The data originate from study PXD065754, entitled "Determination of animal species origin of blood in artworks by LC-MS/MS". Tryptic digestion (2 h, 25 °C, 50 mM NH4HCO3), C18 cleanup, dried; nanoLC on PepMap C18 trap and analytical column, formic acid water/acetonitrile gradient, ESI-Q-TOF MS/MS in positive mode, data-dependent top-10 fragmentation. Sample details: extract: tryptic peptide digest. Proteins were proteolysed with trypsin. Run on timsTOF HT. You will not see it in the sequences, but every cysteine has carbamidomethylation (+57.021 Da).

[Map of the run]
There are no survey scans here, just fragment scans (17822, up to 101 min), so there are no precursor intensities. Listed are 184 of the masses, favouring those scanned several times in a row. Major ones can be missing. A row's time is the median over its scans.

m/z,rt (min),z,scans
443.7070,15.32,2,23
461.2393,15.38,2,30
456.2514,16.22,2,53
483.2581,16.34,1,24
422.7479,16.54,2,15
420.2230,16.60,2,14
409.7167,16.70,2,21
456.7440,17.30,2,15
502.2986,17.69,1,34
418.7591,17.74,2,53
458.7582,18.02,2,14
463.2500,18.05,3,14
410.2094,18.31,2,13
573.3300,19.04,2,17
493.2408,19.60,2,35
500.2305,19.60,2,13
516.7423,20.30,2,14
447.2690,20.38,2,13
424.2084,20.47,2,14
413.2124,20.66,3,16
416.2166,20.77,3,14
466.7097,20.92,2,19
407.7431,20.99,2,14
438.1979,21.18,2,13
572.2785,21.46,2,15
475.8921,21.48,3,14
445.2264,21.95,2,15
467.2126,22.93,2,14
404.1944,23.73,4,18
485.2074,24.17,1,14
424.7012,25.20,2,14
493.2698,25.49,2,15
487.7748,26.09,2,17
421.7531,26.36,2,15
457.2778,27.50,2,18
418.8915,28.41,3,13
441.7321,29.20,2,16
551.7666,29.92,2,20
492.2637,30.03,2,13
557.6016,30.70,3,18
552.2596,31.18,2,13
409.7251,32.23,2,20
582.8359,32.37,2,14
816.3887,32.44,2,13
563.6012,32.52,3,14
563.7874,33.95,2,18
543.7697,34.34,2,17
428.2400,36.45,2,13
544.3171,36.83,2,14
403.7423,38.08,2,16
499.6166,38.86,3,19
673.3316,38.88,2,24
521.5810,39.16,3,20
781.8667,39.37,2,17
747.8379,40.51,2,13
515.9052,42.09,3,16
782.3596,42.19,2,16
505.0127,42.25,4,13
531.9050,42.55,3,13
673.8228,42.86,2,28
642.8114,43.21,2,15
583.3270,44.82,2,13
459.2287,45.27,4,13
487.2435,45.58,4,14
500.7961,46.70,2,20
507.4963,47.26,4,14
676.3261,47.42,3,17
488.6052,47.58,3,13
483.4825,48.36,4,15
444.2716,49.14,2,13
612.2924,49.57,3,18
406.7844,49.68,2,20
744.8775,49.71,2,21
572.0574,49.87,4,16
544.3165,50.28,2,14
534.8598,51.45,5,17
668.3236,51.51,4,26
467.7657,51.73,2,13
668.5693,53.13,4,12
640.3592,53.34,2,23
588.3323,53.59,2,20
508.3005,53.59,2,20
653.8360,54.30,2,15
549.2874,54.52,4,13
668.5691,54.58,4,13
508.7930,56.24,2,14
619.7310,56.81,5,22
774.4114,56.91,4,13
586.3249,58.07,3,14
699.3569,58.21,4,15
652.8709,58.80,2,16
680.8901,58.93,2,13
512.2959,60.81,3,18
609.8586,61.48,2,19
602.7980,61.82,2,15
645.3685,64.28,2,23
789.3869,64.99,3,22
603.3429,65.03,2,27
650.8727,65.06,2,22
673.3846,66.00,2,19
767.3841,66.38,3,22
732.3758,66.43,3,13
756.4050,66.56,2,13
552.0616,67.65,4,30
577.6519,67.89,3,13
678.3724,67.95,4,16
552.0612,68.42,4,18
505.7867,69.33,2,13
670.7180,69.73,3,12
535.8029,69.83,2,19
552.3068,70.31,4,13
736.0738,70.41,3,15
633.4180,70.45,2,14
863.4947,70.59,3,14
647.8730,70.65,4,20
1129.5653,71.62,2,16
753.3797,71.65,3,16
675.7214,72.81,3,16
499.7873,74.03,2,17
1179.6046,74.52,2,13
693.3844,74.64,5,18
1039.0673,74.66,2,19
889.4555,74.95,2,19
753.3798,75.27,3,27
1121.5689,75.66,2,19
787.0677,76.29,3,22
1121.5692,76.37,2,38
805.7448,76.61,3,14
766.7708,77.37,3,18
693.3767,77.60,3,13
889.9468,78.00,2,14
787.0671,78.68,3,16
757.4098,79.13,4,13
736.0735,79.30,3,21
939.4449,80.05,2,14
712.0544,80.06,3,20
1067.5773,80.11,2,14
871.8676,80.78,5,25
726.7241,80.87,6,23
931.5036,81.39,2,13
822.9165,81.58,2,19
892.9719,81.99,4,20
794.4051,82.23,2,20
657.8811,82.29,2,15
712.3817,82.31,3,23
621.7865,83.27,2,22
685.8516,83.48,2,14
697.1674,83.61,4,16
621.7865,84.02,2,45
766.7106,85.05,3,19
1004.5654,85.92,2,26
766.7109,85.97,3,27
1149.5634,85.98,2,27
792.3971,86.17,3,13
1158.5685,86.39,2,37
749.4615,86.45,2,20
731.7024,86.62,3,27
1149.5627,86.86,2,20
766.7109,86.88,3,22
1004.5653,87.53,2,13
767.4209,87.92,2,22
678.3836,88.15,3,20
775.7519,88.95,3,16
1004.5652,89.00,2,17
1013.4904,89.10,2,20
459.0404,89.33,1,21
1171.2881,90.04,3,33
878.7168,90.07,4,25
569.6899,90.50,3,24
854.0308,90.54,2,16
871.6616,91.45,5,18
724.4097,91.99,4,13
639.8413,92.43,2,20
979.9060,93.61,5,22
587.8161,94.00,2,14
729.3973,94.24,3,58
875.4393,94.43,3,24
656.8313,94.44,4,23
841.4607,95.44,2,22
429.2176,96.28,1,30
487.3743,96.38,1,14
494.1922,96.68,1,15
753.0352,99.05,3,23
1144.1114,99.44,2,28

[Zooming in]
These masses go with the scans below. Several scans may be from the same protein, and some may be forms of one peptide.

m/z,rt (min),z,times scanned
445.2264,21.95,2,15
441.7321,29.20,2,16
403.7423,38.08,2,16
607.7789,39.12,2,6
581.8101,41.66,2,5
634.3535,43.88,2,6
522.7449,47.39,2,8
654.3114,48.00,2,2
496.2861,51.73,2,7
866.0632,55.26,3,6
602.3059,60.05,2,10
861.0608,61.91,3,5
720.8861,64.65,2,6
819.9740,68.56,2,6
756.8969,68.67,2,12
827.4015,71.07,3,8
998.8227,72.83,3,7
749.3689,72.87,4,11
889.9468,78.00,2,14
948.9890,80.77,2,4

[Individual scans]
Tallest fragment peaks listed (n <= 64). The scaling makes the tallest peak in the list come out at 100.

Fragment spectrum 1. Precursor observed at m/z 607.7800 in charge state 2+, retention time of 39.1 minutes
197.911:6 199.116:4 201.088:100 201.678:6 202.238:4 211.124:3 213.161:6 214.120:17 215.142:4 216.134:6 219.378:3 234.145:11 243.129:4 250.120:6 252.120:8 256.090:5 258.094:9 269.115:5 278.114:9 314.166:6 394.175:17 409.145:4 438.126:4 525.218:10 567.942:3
First choice: AELVNYMCSK (confidence 0.99)
From: Albumin (LOC106041911, A0A8B9E9I6)
Peak annotations: {"234.145": "y2", "394.175": "y3", "525.218": "y4", "201.088": "b2", "314.166": "b3", "216.134": "y2-H2O", "213.161": "internal-LV", "214.120": "internal-VN", "250.120": "internal-NY-CO", "278.114": "internal-NY"}

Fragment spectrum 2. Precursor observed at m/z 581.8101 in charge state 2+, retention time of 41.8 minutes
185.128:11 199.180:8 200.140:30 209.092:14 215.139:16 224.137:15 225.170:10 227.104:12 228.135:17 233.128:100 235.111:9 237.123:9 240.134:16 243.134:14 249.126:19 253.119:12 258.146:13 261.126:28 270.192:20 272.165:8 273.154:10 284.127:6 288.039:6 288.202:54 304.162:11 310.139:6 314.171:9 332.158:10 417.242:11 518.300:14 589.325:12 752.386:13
First choice: ALEPYATELR (confidence 0.99)
From: Apolipoprotein A-IV (LOC125182720, A0A8B9EF10)
Peak annotations: {"288.202": "y2", "417.242": "y3", "518.300": "y4", "589.325": "y5", "752.386": "y6", "185.128": "b2", "314.171": "b3", "270.192": "y2-H2O", "332.158": "internal-PYA"}

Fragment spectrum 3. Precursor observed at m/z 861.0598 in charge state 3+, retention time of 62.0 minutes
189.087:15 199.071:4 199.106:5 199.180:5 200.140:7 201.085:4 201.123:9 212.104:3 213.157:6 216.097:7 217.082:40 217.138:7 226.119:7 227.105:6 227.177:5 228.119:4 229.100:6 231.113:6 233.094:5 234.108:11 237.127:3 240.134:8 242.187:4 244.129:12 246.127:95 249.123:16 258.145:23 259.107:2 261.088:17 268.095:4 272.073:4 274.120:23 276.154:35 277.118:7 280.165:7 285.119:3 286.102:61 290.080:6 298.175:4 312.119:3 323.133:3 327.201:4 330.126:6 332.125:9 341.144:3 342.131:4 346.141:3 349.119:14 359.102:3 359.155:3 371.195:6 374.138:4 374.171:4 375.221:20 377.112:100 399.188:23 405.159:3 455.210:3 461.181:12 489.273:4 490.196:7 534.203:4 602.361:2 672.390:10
First choice: SQ(deam)CIMEAEFDDKPEDLPSLVEK (confidence 0.50); else anything else (confidence 0.50)
From: Albumin (LOC106041911, A0A8B9E9I6), if the peptide is right
Peak annotations: {"276.154": "y2", "375.221": "y3", "672.390": "y6", "217.082": "b2", "377.112": "b3", "490.196": "b4", "258.145": "y2-H2O", "199.071": "b2-H2O", "359.102": "b3-H2O", "189.087": "a2", "349.119": "a3", "280.165": "internal-LPS-H2O", "298.175": "internal-LPS", "312.119": "internal-EAE-H2O", "330.126": "internal-EAE", "332.125": "internal-MEA", "342.131": "internal-PED", "359.155": "internal-DDK", "374.171": "internal-IME", "405.159": "internal-CIM", "455.210": "internal-PEDL", "534.203": "internal-Q(deam)CIM"}

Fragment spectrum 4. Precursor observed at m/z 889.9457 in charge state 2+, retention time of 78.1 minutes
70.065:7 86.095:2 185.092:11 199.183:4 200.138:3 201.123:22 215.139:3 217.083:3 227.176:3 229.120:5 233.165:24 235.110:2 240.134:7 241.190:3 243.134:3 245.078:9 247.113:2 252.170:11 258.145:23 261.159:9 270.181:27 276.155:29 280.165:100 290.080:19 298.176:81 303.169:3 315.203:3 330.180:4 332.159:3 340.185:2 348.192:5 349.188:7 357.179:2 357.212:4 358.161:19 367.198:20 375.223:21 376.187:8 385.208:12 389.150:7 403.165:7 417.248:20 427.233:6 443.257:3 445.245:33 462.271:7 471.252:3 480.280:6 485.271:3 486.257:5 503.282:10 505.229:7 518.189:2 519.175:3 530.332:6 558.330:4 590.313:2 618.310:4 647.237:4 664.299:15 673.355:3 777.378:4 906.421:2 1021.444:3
First choice: SLPSIFLDEICQ(deam)VEK (confidence 0.90)
From: Albumin (LOC106041911, A0A8B9E9I6)
Peak annotations: {"276.155": "y2", "375.223": "y3", "664.299": "y5", "777.378": "y6", "906.421": "y7", "1021.444": "y8", "201.123": "b2", "298.176": "b3", "385.208": "b4", "258.145": "y2-H2O", "357.212": "y3-H2O", "486.257": "y4-H2O", "280.165": "b3-H2O", "367.198": "b4-H2O", "480.280": "b5-H2O", "270.181": "a3", "185.092": "internal-PS", "215.139": "internal-EI-CO", "217.083": "internal-DE-CO", "233.165": "internal-IF-CO", "243.134": "internal-EI", "245.078": "internal-DE", "261.159": "internal-IF", "290.080": "internal-CQ(deam)", "330.180": "internal-SIF-H2O", "348.192": "internal-SIF", "358.161": "internal-LDE", "376.187": "internal-FLD", "389.150": "internal-CQ(deam)V", "403.165": "internal-EIC", "445.245": "internal-PSIF", "505.229": "internal-FLDE", "518.189": "internal-DEIC", "558.330": "internal-PSIFL", "673.355": "internal-PSIFLD", "70.065": "Imm-P", "86.095": "Imm-L/I"}

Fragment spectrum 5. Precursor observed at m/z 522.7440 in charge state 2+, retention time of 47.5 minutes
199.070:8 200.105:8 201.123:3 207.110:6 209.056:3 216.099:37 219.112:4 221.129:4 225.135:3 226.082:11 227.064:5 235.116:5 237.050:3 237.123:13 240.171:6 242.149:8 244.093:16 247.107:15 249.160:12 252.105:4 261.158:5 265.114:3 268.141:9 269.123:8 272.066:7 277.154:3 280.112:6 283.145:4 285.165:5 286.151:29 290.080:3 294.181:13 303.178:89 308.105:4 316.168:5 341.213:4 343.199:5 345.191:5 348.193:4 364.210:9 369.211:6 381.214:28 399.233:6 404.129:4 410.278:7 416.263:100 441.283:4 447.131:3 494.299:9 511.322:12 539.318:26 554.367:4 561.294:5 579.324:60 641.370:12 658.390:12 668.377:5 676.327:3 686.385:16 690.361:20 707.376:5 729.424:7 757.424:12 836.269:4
First choice: NECFLSFK (confidence 0.99)
From: Albumin (LOC106041911, A0A8B9E9I6)
Peak annotations: {"294.181": "y2", "381.214": "y3", "494.299": "y4", "641.370": "y5", "244.093": "b2", "404.129": "b3", "277.154": "y2-NH3", "226.082": "b2-H2O", "227.064": "b2-NH3", "216.099": "a2"}

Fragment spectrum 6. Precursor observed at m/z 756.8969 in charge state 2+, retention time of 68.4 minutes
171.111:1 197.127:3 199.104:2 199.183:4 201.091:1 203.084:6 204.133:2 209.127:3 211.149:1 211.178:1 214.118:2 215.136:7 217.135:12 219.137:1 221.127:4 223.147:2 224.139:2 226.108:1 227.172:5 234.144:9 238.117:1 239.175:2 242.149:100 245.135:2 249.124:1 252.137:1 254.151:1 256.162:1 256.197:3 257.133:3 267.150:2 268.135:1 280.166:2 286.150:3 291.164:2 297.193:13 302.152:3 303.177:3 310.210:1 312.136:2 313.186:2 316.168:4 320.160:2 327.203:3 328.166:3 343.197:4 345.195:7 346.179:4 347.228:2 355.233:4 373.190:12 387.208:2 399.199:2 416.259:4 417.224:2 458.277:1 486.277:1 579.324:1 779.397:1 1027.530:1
First choice: AVAMITFAQ(deam)YLQR (confidence 0.98)
From: Albumin (LOC106041911, A0A8B9E9I6)
Peak annotations: {"303.177": "y2", "416.259": "y3", "579.324": "y4", "779.397": "y6", "1027.530": "y8", "171.111": "b2", "242.149": "b3", "373.190": "b4", "486.277": "b5", "286.150": "y2-NH3", "224.139": "b3-H2O", "345.195": "a4", "458.277": "a5", "197.127": "internal-IT-H2O", "203.084": "internal-AM", "215.136": "internal-IT", "221.127": "internal-TF-CO", "249.124": "internal-TF", "302.152": "internal-VAM", "316.168": "internal-AMI", "320.160": "internal-TFA", "328.166": "internal-MIT-H2O", "346.179": "internal-MIT"}

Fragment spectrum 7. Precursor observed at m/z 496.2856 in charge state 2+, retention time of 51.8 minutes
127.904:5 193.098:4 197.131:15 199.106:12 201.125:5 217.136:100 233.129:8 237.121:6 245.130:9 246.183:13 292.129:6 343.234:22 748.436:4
First choice: MISGFIPVK (confidence 0.40); else anything else (confidence 0.60)
From: Pregnancy zone protein-like (PZP, A0ABI7YCX2, Felis catus), if the peptide is right
Peak annotations: {"246.183": "y2", "343.234": "y3", "245.130": "b2", "217.136": "a2", "201.125": "internal-IS", "292.129": "internal-SGF"}

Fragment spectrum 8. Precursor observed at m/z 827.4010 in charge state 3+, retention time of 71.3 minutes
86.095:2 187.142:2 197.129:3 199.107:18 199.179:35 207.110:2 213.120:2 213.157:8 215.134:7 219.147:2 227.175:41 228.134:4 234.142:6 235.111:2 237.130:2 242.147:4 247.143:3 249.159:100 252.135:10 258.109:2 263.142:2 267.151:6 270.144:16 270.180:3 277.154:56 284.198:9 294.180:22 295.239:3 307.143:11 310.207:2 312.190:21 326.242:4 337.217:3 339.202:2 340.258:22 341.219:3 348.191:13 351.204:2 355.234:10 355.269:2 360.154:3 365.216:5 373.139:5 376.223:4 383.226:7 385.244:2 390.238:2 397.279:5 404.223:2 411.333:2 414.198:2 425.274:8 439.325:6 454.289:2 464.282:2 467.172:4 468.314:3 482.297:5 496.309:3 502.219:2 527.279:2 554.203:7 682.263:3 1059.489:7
First choice: LYAPTILGVAADYEHALQSCCK (confidence 0.75); else anything else (confidence 0.25)
From: Albumin (LOC106041911, A0A8B9E9I6), if the peptide is right
Peak annotations: {"307.143": "y2", "467.172": "y3", "554.203": "y4", "682.263": "y5", "502.219": "y8 2+", "277.154": "b2", "348.191": "b3", "249.159": "a2", "228.134": "internal-GVA", "252.135": "internal-APT-H2O", "258.109": "internal-AAD", "270.144": "internal-APT", "270.180": "internal-LGV", "284.198": "internal-ILG", "294.180": "internal-PTI-H2O", "312.190": "internal-PTI", "341.219": "internal-LGVA", "383.226": "internal-APTI", "385.244": "internal-TILG", "425.274": "internal-PTIL", "482.297": "internal-PTILG", "86.095": "Imm-L/I"}

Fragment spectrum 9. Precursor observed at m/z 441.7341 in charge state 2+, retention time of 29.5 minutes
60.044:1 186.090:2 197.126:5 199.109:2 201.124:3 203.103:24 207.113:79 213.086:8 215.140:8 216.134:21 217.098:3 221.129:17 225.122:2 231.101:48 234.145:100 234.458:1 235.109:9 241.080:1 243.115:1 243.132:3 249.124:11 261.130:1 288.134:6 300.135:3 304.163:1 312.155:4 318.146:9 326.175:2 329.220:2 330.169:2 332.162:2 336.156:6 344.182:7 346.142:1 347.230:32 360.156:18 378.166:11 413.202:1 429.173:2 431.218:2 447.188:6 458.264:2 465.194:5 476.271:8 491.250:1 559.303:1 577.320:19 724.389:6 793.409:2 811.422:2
First choice: ASFTEISK (confidence 0.99)
From: Albumin (LOC106041911, A0A8B9E9I6)
Peak annotations: {"234.145": "y2", "347.230": "y3", "476.271": "y4", "577.320": "y5", "724.389": "y6", "811.422": "y7", "216.134": "y2-H2O", "329.220": "y3-H2O", "458.264": "y4-H2O", "793.409": "y7-H2O", "288.134": "b3-H2O", "312.155": "internal-EIS-H2O", "318.146": "internal-SFT-H2O", "330.169": "internal-EIS", "336.156": "internal-SFT", "344.182": "internal-TEI", "360.156": "internal-FTE-H2O", "378.166": "internal-FTE", "431.218": "internal-TEIS", "491.250": "internal-FTEI", "60.044": "Imm-S"}

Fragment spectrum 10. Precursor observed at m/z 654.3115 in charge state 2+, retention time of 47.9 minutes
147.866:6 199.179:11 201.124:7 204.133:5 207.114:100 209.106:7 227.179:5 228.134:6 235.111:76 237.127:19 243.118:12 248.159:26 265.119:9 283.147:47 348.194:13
First choice: YALYDASFETK (confidence 0.45); else anything else (confidence 0.55)
From: Destrin (DSTN, P18359, Gallus gallus), if the peptide is right
Peak annotations: {"248.159": "y2", "235.111": "b2", "348.194": "b3", "207.114": "a2"}

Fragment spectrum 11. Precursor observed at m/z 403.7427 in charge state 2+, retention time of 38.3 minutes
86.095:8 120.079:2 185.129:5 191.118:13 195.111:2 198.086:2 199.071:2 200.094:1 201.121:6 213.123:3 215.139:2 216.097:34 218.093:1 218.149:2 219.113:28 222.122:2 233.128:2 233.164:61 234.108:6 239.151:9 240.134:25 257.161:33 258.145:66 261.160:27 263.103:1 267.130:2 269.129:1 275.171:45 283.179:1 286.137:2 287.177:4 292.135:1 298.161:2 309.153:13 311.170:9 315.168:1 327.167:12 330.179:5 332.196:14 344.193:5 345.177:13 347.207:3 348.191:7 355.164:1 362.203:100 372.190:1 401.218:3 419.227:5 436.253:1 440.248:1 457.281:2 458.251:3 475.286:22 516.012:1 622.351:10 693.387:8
First choice: LAFLSQK (confidence 0.98)
From: Albumin (LOC106041911, A0A8B9E9I6)
Peak annotations: {"275.171": "y2", "362.203": "y3", "475.286": "y4", "622.351": "y5", "693.387": "y6", "185.129": "b2", "332.196": "b3", "257.161": "y2-H2O", "258.145": "y2-NH3", "344.193": "y3-H2O", "345.177": "y3-NH3", "457.281": "y4-H2O", "191.118": "internal-AF-CO", "198.086": "internal-SQ-H2O", "201.121": "internal-LS", "216.097": "internal-SQ", "219.113": "internal-AF", "233.164": "internal-FL-CO", "261.160": "internal-FL", "330.179": "internal-FLS-H2O", "348.191": "internal-FLS", "419.227": "internal-AFLS", "86.095": "Imm-L/I", "120.079": "Imm-F"}

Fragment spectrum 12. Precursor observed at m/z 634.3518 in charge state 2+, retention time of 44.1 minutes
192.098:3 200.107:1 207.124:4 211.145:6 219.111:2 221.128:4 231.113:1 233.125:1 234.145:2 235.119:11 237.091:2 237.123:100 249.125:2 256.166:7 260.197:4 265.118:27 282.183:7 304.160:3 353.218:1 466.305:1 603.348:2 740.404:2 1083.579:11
First choice: LAPLAQQLEER (confidence 0.90)
From: Apolipoprotein A-IV (LOC125182720, A0A8B9EF10)
Peak annotations: {"304.160": "y2", "1083.579": "y9", "282.183": "b3", "466.305": "b5"}

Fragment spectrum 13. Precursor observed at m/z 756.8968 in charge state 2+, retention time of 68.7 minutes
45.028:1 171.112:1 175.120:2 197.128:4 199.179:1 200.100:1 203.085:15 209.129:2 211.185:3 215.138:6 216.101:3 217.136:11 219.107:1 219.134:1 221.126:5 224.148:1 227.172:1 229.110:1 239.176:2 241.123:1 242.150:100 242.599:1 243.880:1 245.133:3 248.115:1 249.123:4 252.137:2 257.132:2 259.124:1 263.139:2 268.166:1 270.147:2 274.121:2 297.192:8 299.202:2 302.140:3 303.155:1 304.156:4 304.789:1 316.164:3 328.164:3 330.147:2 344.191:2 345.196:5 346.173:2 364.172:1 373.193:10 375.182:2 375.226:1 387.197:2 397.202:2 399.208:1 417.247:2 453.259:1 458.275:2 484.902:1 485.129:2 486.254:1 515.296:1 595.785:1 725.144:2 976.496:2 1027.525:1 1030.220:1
The same precursor as scan 6 and at about the same time. A modification may sit on another residue here, which would move the fragments between the two sites. Shared peaks include that scan's b2, b3, b4 and y8.
First choice: AVAMITFAQYLQ(deam)R (confidence 0.90)
From: Albumin (LOC106041911, A0A8B9E9I6)
Peak annotations: {"175.120": "y1", "304.156": "y2", "417.247": "y3", "1027.525": "y8", "171.112": "b2", "242.150": "b3", "373.193": "b4", "345.196": "a4", "197.128": "internal-IT-H2O", "203.085": "internal-AM", "215.138": "internal-IT", "217.136": "internal-MI-CO", "245.133": "internal-MI", "249.123": "internal-TF"}

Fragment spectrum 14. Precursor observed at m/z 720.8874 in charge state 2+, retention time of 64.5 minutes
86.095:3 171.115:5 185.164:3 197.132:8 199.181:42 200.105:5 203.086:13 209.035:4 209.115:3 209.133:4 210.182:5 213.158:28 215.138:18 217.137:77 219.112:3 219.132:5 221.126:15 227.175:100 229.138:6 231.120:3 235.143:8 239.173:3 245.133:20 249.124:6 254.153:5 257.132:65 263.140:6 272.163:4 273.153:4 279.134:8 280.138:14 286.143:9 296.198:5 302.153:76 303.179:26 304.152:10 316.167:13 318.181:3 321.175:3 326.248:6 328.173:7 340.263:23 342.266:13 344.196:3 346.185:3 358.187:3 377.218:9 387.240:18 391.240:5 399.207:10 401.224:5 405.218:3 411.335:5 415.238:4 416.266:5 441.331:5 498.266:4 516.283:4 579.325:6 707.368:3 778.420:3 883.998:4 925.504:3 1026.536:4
Compared with scan 6, this peptide measures about 72.02 Da lighter. Recurring here: that scan's y2, y3 and y4.
First choice: VAMITFAQYLQR (confidence 0.99)
From: Albumin (LOC106041911, A0A8B9E9I6)
Peak annotations: {"303.179": "y2", "416.266": "y3", "579.325": "y4", "778.420": "y6", "925.504": "y7", "1026.536": "y8", "171.115": "b2", "302.153": "b3", "415.238": "b4", "516.283": "b5", "498.266": "b5-H2O", "387.240": "a4", "86.095": "Imm-L/I"}

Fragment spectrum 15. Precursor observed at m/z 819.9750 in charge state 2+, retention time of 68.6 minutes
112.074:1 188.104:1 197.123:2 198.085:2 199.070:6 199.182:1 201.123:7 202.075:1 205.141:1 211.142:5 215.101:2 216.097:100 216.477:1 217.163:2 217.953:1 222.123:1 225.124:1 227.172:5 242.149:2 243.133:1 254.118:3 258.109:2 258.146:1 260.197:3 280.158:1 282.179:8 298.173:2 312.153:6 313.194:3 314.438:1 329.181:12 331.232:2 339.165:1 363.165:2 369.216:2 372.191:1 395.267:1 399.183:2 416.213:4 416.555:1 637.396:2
First choice: SQLSPLALELQQALK (confidence 0.90)
From: Apolipoprotein A-IV (LOC125182720, A0A8B9EF10)
Peak annotations: {"260.197": "y2", "331.232": "y3", "216.097": "b2", "329.181": "b3", "416.213": "b4", "198.085": "b2-H2O", "199.070": "b2-NH3", "312.153": "b3-NH3", "399.183": "b4-NH3", "188.104": "a2", "201.123": "internal-LS", "211.142": "internal-PL", "225.124": "internal-LE-H2O", "242.149": "internal-QL", "243.133": "internal-LE", "282.179": "internal-PLA", "298.173": "internal-LSP", "395.267": "internal-PLAL"}

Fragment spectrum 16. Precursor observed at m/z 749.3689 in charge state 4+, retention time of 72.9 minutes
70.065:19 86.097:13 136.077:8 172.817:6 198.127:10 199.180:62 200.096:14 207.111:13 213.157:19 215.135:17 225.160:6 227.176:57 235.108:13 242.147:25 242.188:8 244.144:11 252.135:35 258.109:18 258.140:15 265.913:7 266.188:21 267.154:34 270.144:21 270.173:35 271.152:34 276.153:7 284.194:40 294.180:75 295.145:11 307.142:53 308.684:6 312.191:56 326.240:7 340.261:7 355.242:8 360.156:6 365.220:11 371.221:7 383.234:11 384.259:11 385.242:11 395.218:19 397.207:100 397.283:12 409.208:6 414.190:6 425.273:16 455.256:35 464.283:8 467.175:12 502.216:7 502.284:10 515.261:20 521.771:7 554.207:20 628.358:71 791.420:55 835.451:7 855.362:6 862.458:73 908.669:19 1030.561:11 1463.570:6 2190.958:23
First choice: RNPFLYAPTILGVAADYEHALQSCCK (confidence 0.90)
From: Albumin (LOC106041911, A0A8B9E9I6)
Peak annotations: {"307.142": "y2", "467.175": "y3", "554.207": "y4", "271.152": "b2", "258.140": "b4 2+", "628.358": "b5", "791.420": "b6", "862.458": "b7", "252.135": "internal-APT-H2O", "258.109": "internal-AAD", "270.144": "internal-APT", "294.180": "internal-PTI-H2O", "312.191": "internal-PTI", "385.242": "internal-TILG", "425.273": "internal-PTIL", "70.065": "Imm-P", "86.097": "Imm-L/I"}

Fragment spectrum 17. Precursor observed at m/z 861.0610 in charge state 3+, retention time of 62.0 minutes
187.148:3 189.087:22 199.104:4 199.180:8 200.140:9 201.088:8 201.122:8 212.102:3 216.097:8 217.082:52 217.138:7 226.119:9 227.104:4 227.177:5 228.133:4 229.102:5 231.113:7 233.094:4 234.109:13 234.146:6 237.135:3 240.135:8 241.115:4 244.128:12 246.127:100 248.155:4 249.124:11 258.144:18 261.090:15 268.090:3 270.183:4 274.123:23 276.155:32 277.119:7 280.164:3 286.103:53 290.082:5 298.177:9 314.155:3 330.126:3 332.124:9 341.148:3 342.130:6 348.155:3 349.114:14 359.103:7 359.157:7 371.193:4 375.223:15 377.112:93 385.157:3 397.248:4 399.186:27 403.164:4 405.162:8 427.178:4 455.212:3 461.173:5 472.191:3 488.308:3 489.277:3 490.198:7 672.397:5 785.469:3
First choice: SQ(deam)CIMEAEFDDKPEDLPSLVEK (confidence 0.90)
From: Albumin (LOC106041911, A0A8B9E9I6)
Peak annotations: {"276.155": "y2", "375.223": "y3", "488.308": "y4", "672.397": "y6", "785.469": "y7", "217.082": "b2", "377.112": "b3", "490.198": "b4", "258.144": "y2-H2O", "359.103": "b3-H2O", "189.087": "a2", "349.114": "a3", "280.164": "internal-LPS-H2O", "298.177": "internal-LPS", "330.126": "internal-EAE", "342.130": "internal-PED", "348.155": "internal-AEF", "359.157": "internal-DDK", "403.164": "internal-Q(deam)CI", "405.162": "internal-CIM", "455.212": "internal-PEDL", "461.173": "internal-MEAE"}

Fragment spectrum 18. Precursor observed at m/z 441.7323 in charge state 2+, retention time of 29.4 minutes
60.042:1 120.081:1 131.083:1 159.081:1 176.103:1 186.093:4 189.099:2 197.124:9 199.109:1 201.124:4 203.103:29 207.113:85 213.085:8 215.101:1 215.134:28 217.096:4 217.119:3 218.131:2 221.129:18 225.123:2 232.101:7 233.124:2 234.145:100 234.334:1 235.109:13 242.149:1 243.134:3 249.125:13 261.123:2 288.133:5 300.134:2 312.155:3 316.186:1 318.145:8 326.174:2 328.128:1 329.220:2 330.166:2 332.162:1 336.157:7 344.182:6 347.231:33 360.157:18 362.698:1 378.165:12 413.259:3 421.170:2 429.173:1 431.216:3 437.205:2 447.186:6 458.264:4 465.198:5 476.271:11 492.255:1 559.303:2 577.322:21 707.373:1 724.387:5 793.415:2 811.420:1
Same precursor as scan 9 and at about the same time. Recurring here: that scan's y2, y3, y4, y5, y6 and y7.
First choice: ASFTEISK (confidence 0.99)
From: Albumin (LOC106041911, A0A8B9E9I6)
Peak annotations: {"234.145": "y2", "347.231": "y3", "476.271": "y4", "577.322": "y5", "724.387": "y6", "362.698": "y6 2+", "811.420": "y7", "217.119": "y2-NH3", "329.220": "y3-H2O", "458.264": "y4-H2O", "559.303": "y5-H2O", "793.415": "y7-H2O", "288.133": "b3-H2O", "131.083": "a2", "312.155": "internal-EIS-H2O", "318.145": "internal-SFT-H2O", "330.166": "internal-EIS", "336.157": "internal-SFT", "344.182": "internal-TEI", "360.157": "internal-FTE-H2O", "378.165": "internal-FTE", "431.216": "internal-TEIS", "465.198": "internal-SFTE", "120.081": "Imm-F"}

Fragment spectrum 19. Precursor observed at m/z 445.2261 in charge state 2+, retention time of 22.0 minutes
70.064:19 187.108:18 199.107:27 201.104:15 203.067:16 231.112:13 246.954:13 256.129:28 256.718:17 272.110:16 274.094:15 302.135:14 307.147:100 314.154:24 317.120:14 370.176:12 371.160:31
First choice: none found

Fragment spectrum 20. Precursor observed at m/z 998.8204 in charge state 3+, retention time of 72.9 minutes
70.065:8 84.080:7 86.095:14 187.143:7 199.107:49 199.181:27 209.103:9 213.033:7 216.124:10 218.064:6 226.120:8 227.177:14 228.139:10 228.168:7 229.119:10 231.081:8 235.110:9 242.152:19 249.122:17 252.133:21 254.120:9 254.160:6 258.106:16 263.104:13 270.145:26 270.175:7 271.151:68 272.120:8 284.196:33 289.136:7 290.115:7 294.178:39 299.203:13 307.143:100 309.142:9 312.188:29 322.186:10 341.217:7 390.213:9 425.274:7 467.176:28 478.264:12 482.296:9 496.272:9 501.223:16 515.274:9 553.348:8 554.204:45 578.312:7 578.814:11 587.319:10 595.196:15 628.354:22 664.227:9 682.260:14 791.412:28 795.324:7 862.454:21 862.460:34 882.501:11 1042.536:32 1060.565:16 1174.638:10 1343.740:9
The same neutral mass as scan 16, at another charge and at about the same time. The peaks in common include that scan's b2, b5, b6, b7, y2, y3 and y4.
First choice: RNPFLYAPTILGVAADYEHALQSCCK (confidence 0.90)
From: Albumin (LOC106041911, A0A8B9E9I6)
Peak annotations: {"307.143": "y2", "467.176": "y3", "554.204": "y4", "682.260": "y5", "271.151": "b2", "515.274": "b4", "628.354": "b5", "791.412": "b6", "862.454": "b7", "1060.565": "b9", "587.319": "b10 2+", "1343.740": "b12", "290.115": "y2-NH3", "254.120": "b2-NH3", "1042.536": "b9-H2O", "578.312": "b10-H2O 2+", "578.814": "b10-NH3 2+", "199.107": "internal-PT", "199.181": "internal-IL-CO", "209.103": "internal-HA", "227.177": "internal-IL", "252.133": "internal-APT-H2O", "258.106": "internal-AAD", "270.145": "internal-APT", "284.196": "internal-ILG", "294.178": "internal-PTI-H2O", "312.188": "internal-PTI", "322.186": "internal-HAL", "341.217": "internal-LGVA", "425.274": "internal-PTIL", "482.296": "internal-PTILG", "70.065": "Imm-P", "84.080": "Imm-K-NH3", "86.095": "Imm-L/I"}

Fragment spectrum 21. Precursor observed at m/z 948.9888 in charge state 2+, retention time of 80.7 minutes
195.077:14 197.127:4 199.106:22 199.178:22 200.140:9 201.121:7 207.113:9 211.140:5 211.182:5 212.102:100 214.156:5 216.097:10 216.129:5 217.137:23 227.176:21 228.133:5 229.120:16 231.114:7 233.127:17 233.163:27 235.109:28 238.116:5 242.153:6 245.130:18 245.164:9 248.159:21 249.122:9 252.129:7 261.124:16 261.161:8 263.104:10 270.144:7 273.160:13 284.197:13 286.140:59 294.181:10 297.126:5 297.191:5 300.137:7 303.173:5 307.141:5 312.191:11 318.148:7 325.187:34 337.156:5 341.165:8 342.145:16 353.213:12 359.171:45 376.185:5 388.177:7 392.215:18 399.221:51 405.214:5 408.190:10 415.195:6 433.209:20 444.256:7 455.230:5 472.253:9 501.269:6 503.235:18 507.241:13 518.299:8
First choice: LGLDFPNLPYFIDGSTK (confidence 0.90)
From: glutathione transferase (A0A8B9DWX2)
Peak annotations: {"248.159": "y2", "392.215": "y4", "507.241": "y5", "284.197": "b3", "399.221": "b4"}

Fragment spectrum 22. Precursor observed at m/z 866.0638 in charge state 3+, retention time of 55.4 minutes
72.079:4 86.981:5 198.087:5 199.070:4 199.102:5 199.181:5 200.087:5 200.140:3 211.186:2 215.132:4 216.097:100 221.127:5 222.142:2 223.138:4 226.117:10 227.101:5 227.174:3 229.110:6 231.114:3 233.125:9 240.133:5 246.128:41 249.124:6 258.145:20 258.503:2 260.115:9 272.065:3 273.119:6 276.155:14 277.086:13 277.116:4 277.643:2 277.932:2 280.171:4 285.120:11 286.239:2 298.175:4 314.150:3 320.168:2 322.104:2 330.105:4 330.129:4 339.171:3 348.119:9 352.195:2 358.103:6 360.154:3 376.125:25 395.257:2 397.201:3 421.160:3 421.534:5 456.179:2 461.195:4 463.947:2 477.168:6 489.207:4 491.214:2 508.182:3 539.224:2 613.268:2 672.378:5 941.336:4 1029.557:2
First choice: SQCIM(ox)EAEFDDKPEDLPSLVEK (confidence 0.55); else SQCIMEAEFDDKP(ox)EDLPSLVEK (confidence 0.05); else anything else (confidence 0.40)
From: Albumin (LOC106041911, A0A8B9E9I6), if the peptide is right
Peak annotations (top candidate): {"276.155": "y2", "1029.557": "y9", "216.097": "b2", "376.125": "b3", "489.207": "b4", "258.145": "y2-H2O", "198.087": "b2-H2O", "199.070": "b2-NH3", "298.175": "internal-LPS", "330.129": "internal-EAE", "348.119": "internal-M(ox)EA", "72.079": "Imm-V"}

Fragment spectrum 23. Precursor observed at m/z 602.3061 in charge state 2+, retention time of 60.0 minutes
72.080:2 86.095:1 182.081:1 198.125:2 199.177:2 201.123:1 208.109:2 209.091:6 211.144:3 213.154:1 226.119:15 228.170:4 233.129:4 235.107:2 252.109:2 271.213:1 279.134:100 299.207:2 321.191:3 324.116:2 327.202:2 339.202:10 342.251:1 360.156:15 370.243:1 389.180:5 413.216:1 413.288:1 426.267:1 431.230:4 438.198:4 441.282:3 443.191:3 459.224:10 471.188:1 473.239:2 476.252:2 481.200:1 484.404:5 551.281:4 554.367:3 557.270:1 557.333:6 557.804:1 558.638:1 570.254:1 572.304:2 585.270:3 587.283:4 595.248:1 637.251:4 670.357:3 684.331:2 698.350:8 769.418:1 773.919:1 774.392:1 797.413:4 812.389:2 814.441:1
First choice: IPQPDFVQPY (confidence 0.99)
From: Albumin (LOC106041911, A0A8B9E9I6)
Peak annotations: {"182.081": "y1", "279.134": "y2", "211.144": "b2", "339.202": "b3", "551.281": "b5", "698.350": "b6", "797.413": "b7", "389.180": "y3-H2O", "321.191": "b3-H2O", "670.357": "a6", "769.418": "a7", "198.125": "internal-PQ-CO", "226.119": "internal-PQ", "360.156": "internal-PDF", "438.198": "internal-PQPD", "459.224": "internal-PDFV", "585.270": "internal-PQPDF", "587.283": "internal-PDFVQ", "684.331": "internal-PQPDFV", "72.080": "Imm-V", "86.095": "Imm-L/I"}

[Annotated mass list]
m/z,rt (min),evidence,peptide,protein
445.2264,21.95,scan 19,unknown,-
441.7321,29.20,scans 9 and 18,ASFTEISK,Albumin (A0A8B9E9I6)
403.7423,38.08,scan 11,LAFLSQK,Albumin (A0A8B9E9I6)
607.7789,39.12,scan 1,AELVNYMCSK,Albumin (A0A8B9E9I6)
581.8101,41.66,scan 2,ALEPYATELR,Apolipoprotein A-IV (A0A8B9EF10)
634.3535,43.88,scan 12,LAPLAQQLEER,Apolipoprotein A-IV (A0A8B9EF10)
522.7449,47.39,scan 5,NECFLSFK,Albumin (A0A8B9E9I6)
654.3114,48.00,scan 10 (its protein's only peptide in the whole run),YALYDASFETK (only a guess),"DSTN, if the peptide is right (rests on one peptide)"
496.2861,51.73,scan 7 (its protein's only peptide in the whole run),MISGFIPVK (only a guess),"PZP, if the peptide is right (rests on one peptide)"
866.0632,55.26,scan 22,SQCIM(ox)EAEFDDKPEDLPSLVEK (uncertain),"Albumin (A0A8B9E9I6), if the peptide is right"
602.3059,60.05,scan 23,IPQPDFVQPY,Albumin (A0A8B9E9I6)
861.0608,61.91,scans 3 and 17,SQ(deam)CIMEAEFDDKPEDLPSLVEK,Albumin (A0A8B9E9I6)
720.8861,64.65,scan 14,VAMITFAQYLQR,Albumin (A0A8B9E9I6)
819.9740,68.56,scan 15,SQLSPLALELQQALK,Apolipoprotein A-IV (A0A8B9EF10)
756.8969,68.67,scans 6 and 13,AVAMITFAQ(deam)YLQR,Albumin (A0A8B9E9I6)
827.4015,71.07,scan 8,LYAPTILGVAADYEHALQSCCK (uncertain),"Albumin (A0A8B9E9I6), if the peptide is right"
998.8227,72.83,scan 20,RNPFLYAPTILGVAADYEHALQSCCK,Albumin (A0A8B9E9I6)
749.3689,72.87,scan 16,RNPFLYAPTILGVAADYEHALQSCCK,Albumin (A0A8B9E9I6)
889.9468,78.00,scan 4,SLPSIFLDEICQ(deam)VEK,Albumin (A0A8B9E9I6)
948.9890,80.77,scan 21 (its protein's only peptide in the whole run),LGLDFPNLPYFIDGSTK,glutathione transferase (A0A8B9DWX2) (rests on one peptide)

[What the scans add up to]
- Scans 1, 4, 5, 6, 9, 11, 13, 14, 16, 17, 18, 20 and 23: 10 peptides of Albumin (LOC106041911, A0A8B9E9I6). These scans cover residues 48-60, 92-106, 126-143, 173-198, 244-250, 254-261, 286-295 and 315-336 of its 615 residues. Scans 3, 8 and 22 may belong here too.
- Scans 2, 12 and 15: 3 peptides of Apolipoprotein A-IV (LOC125182720, A0A8B9EF10). These scans cover residues 156-165, 265-279 and 289-299 of its 367 residues.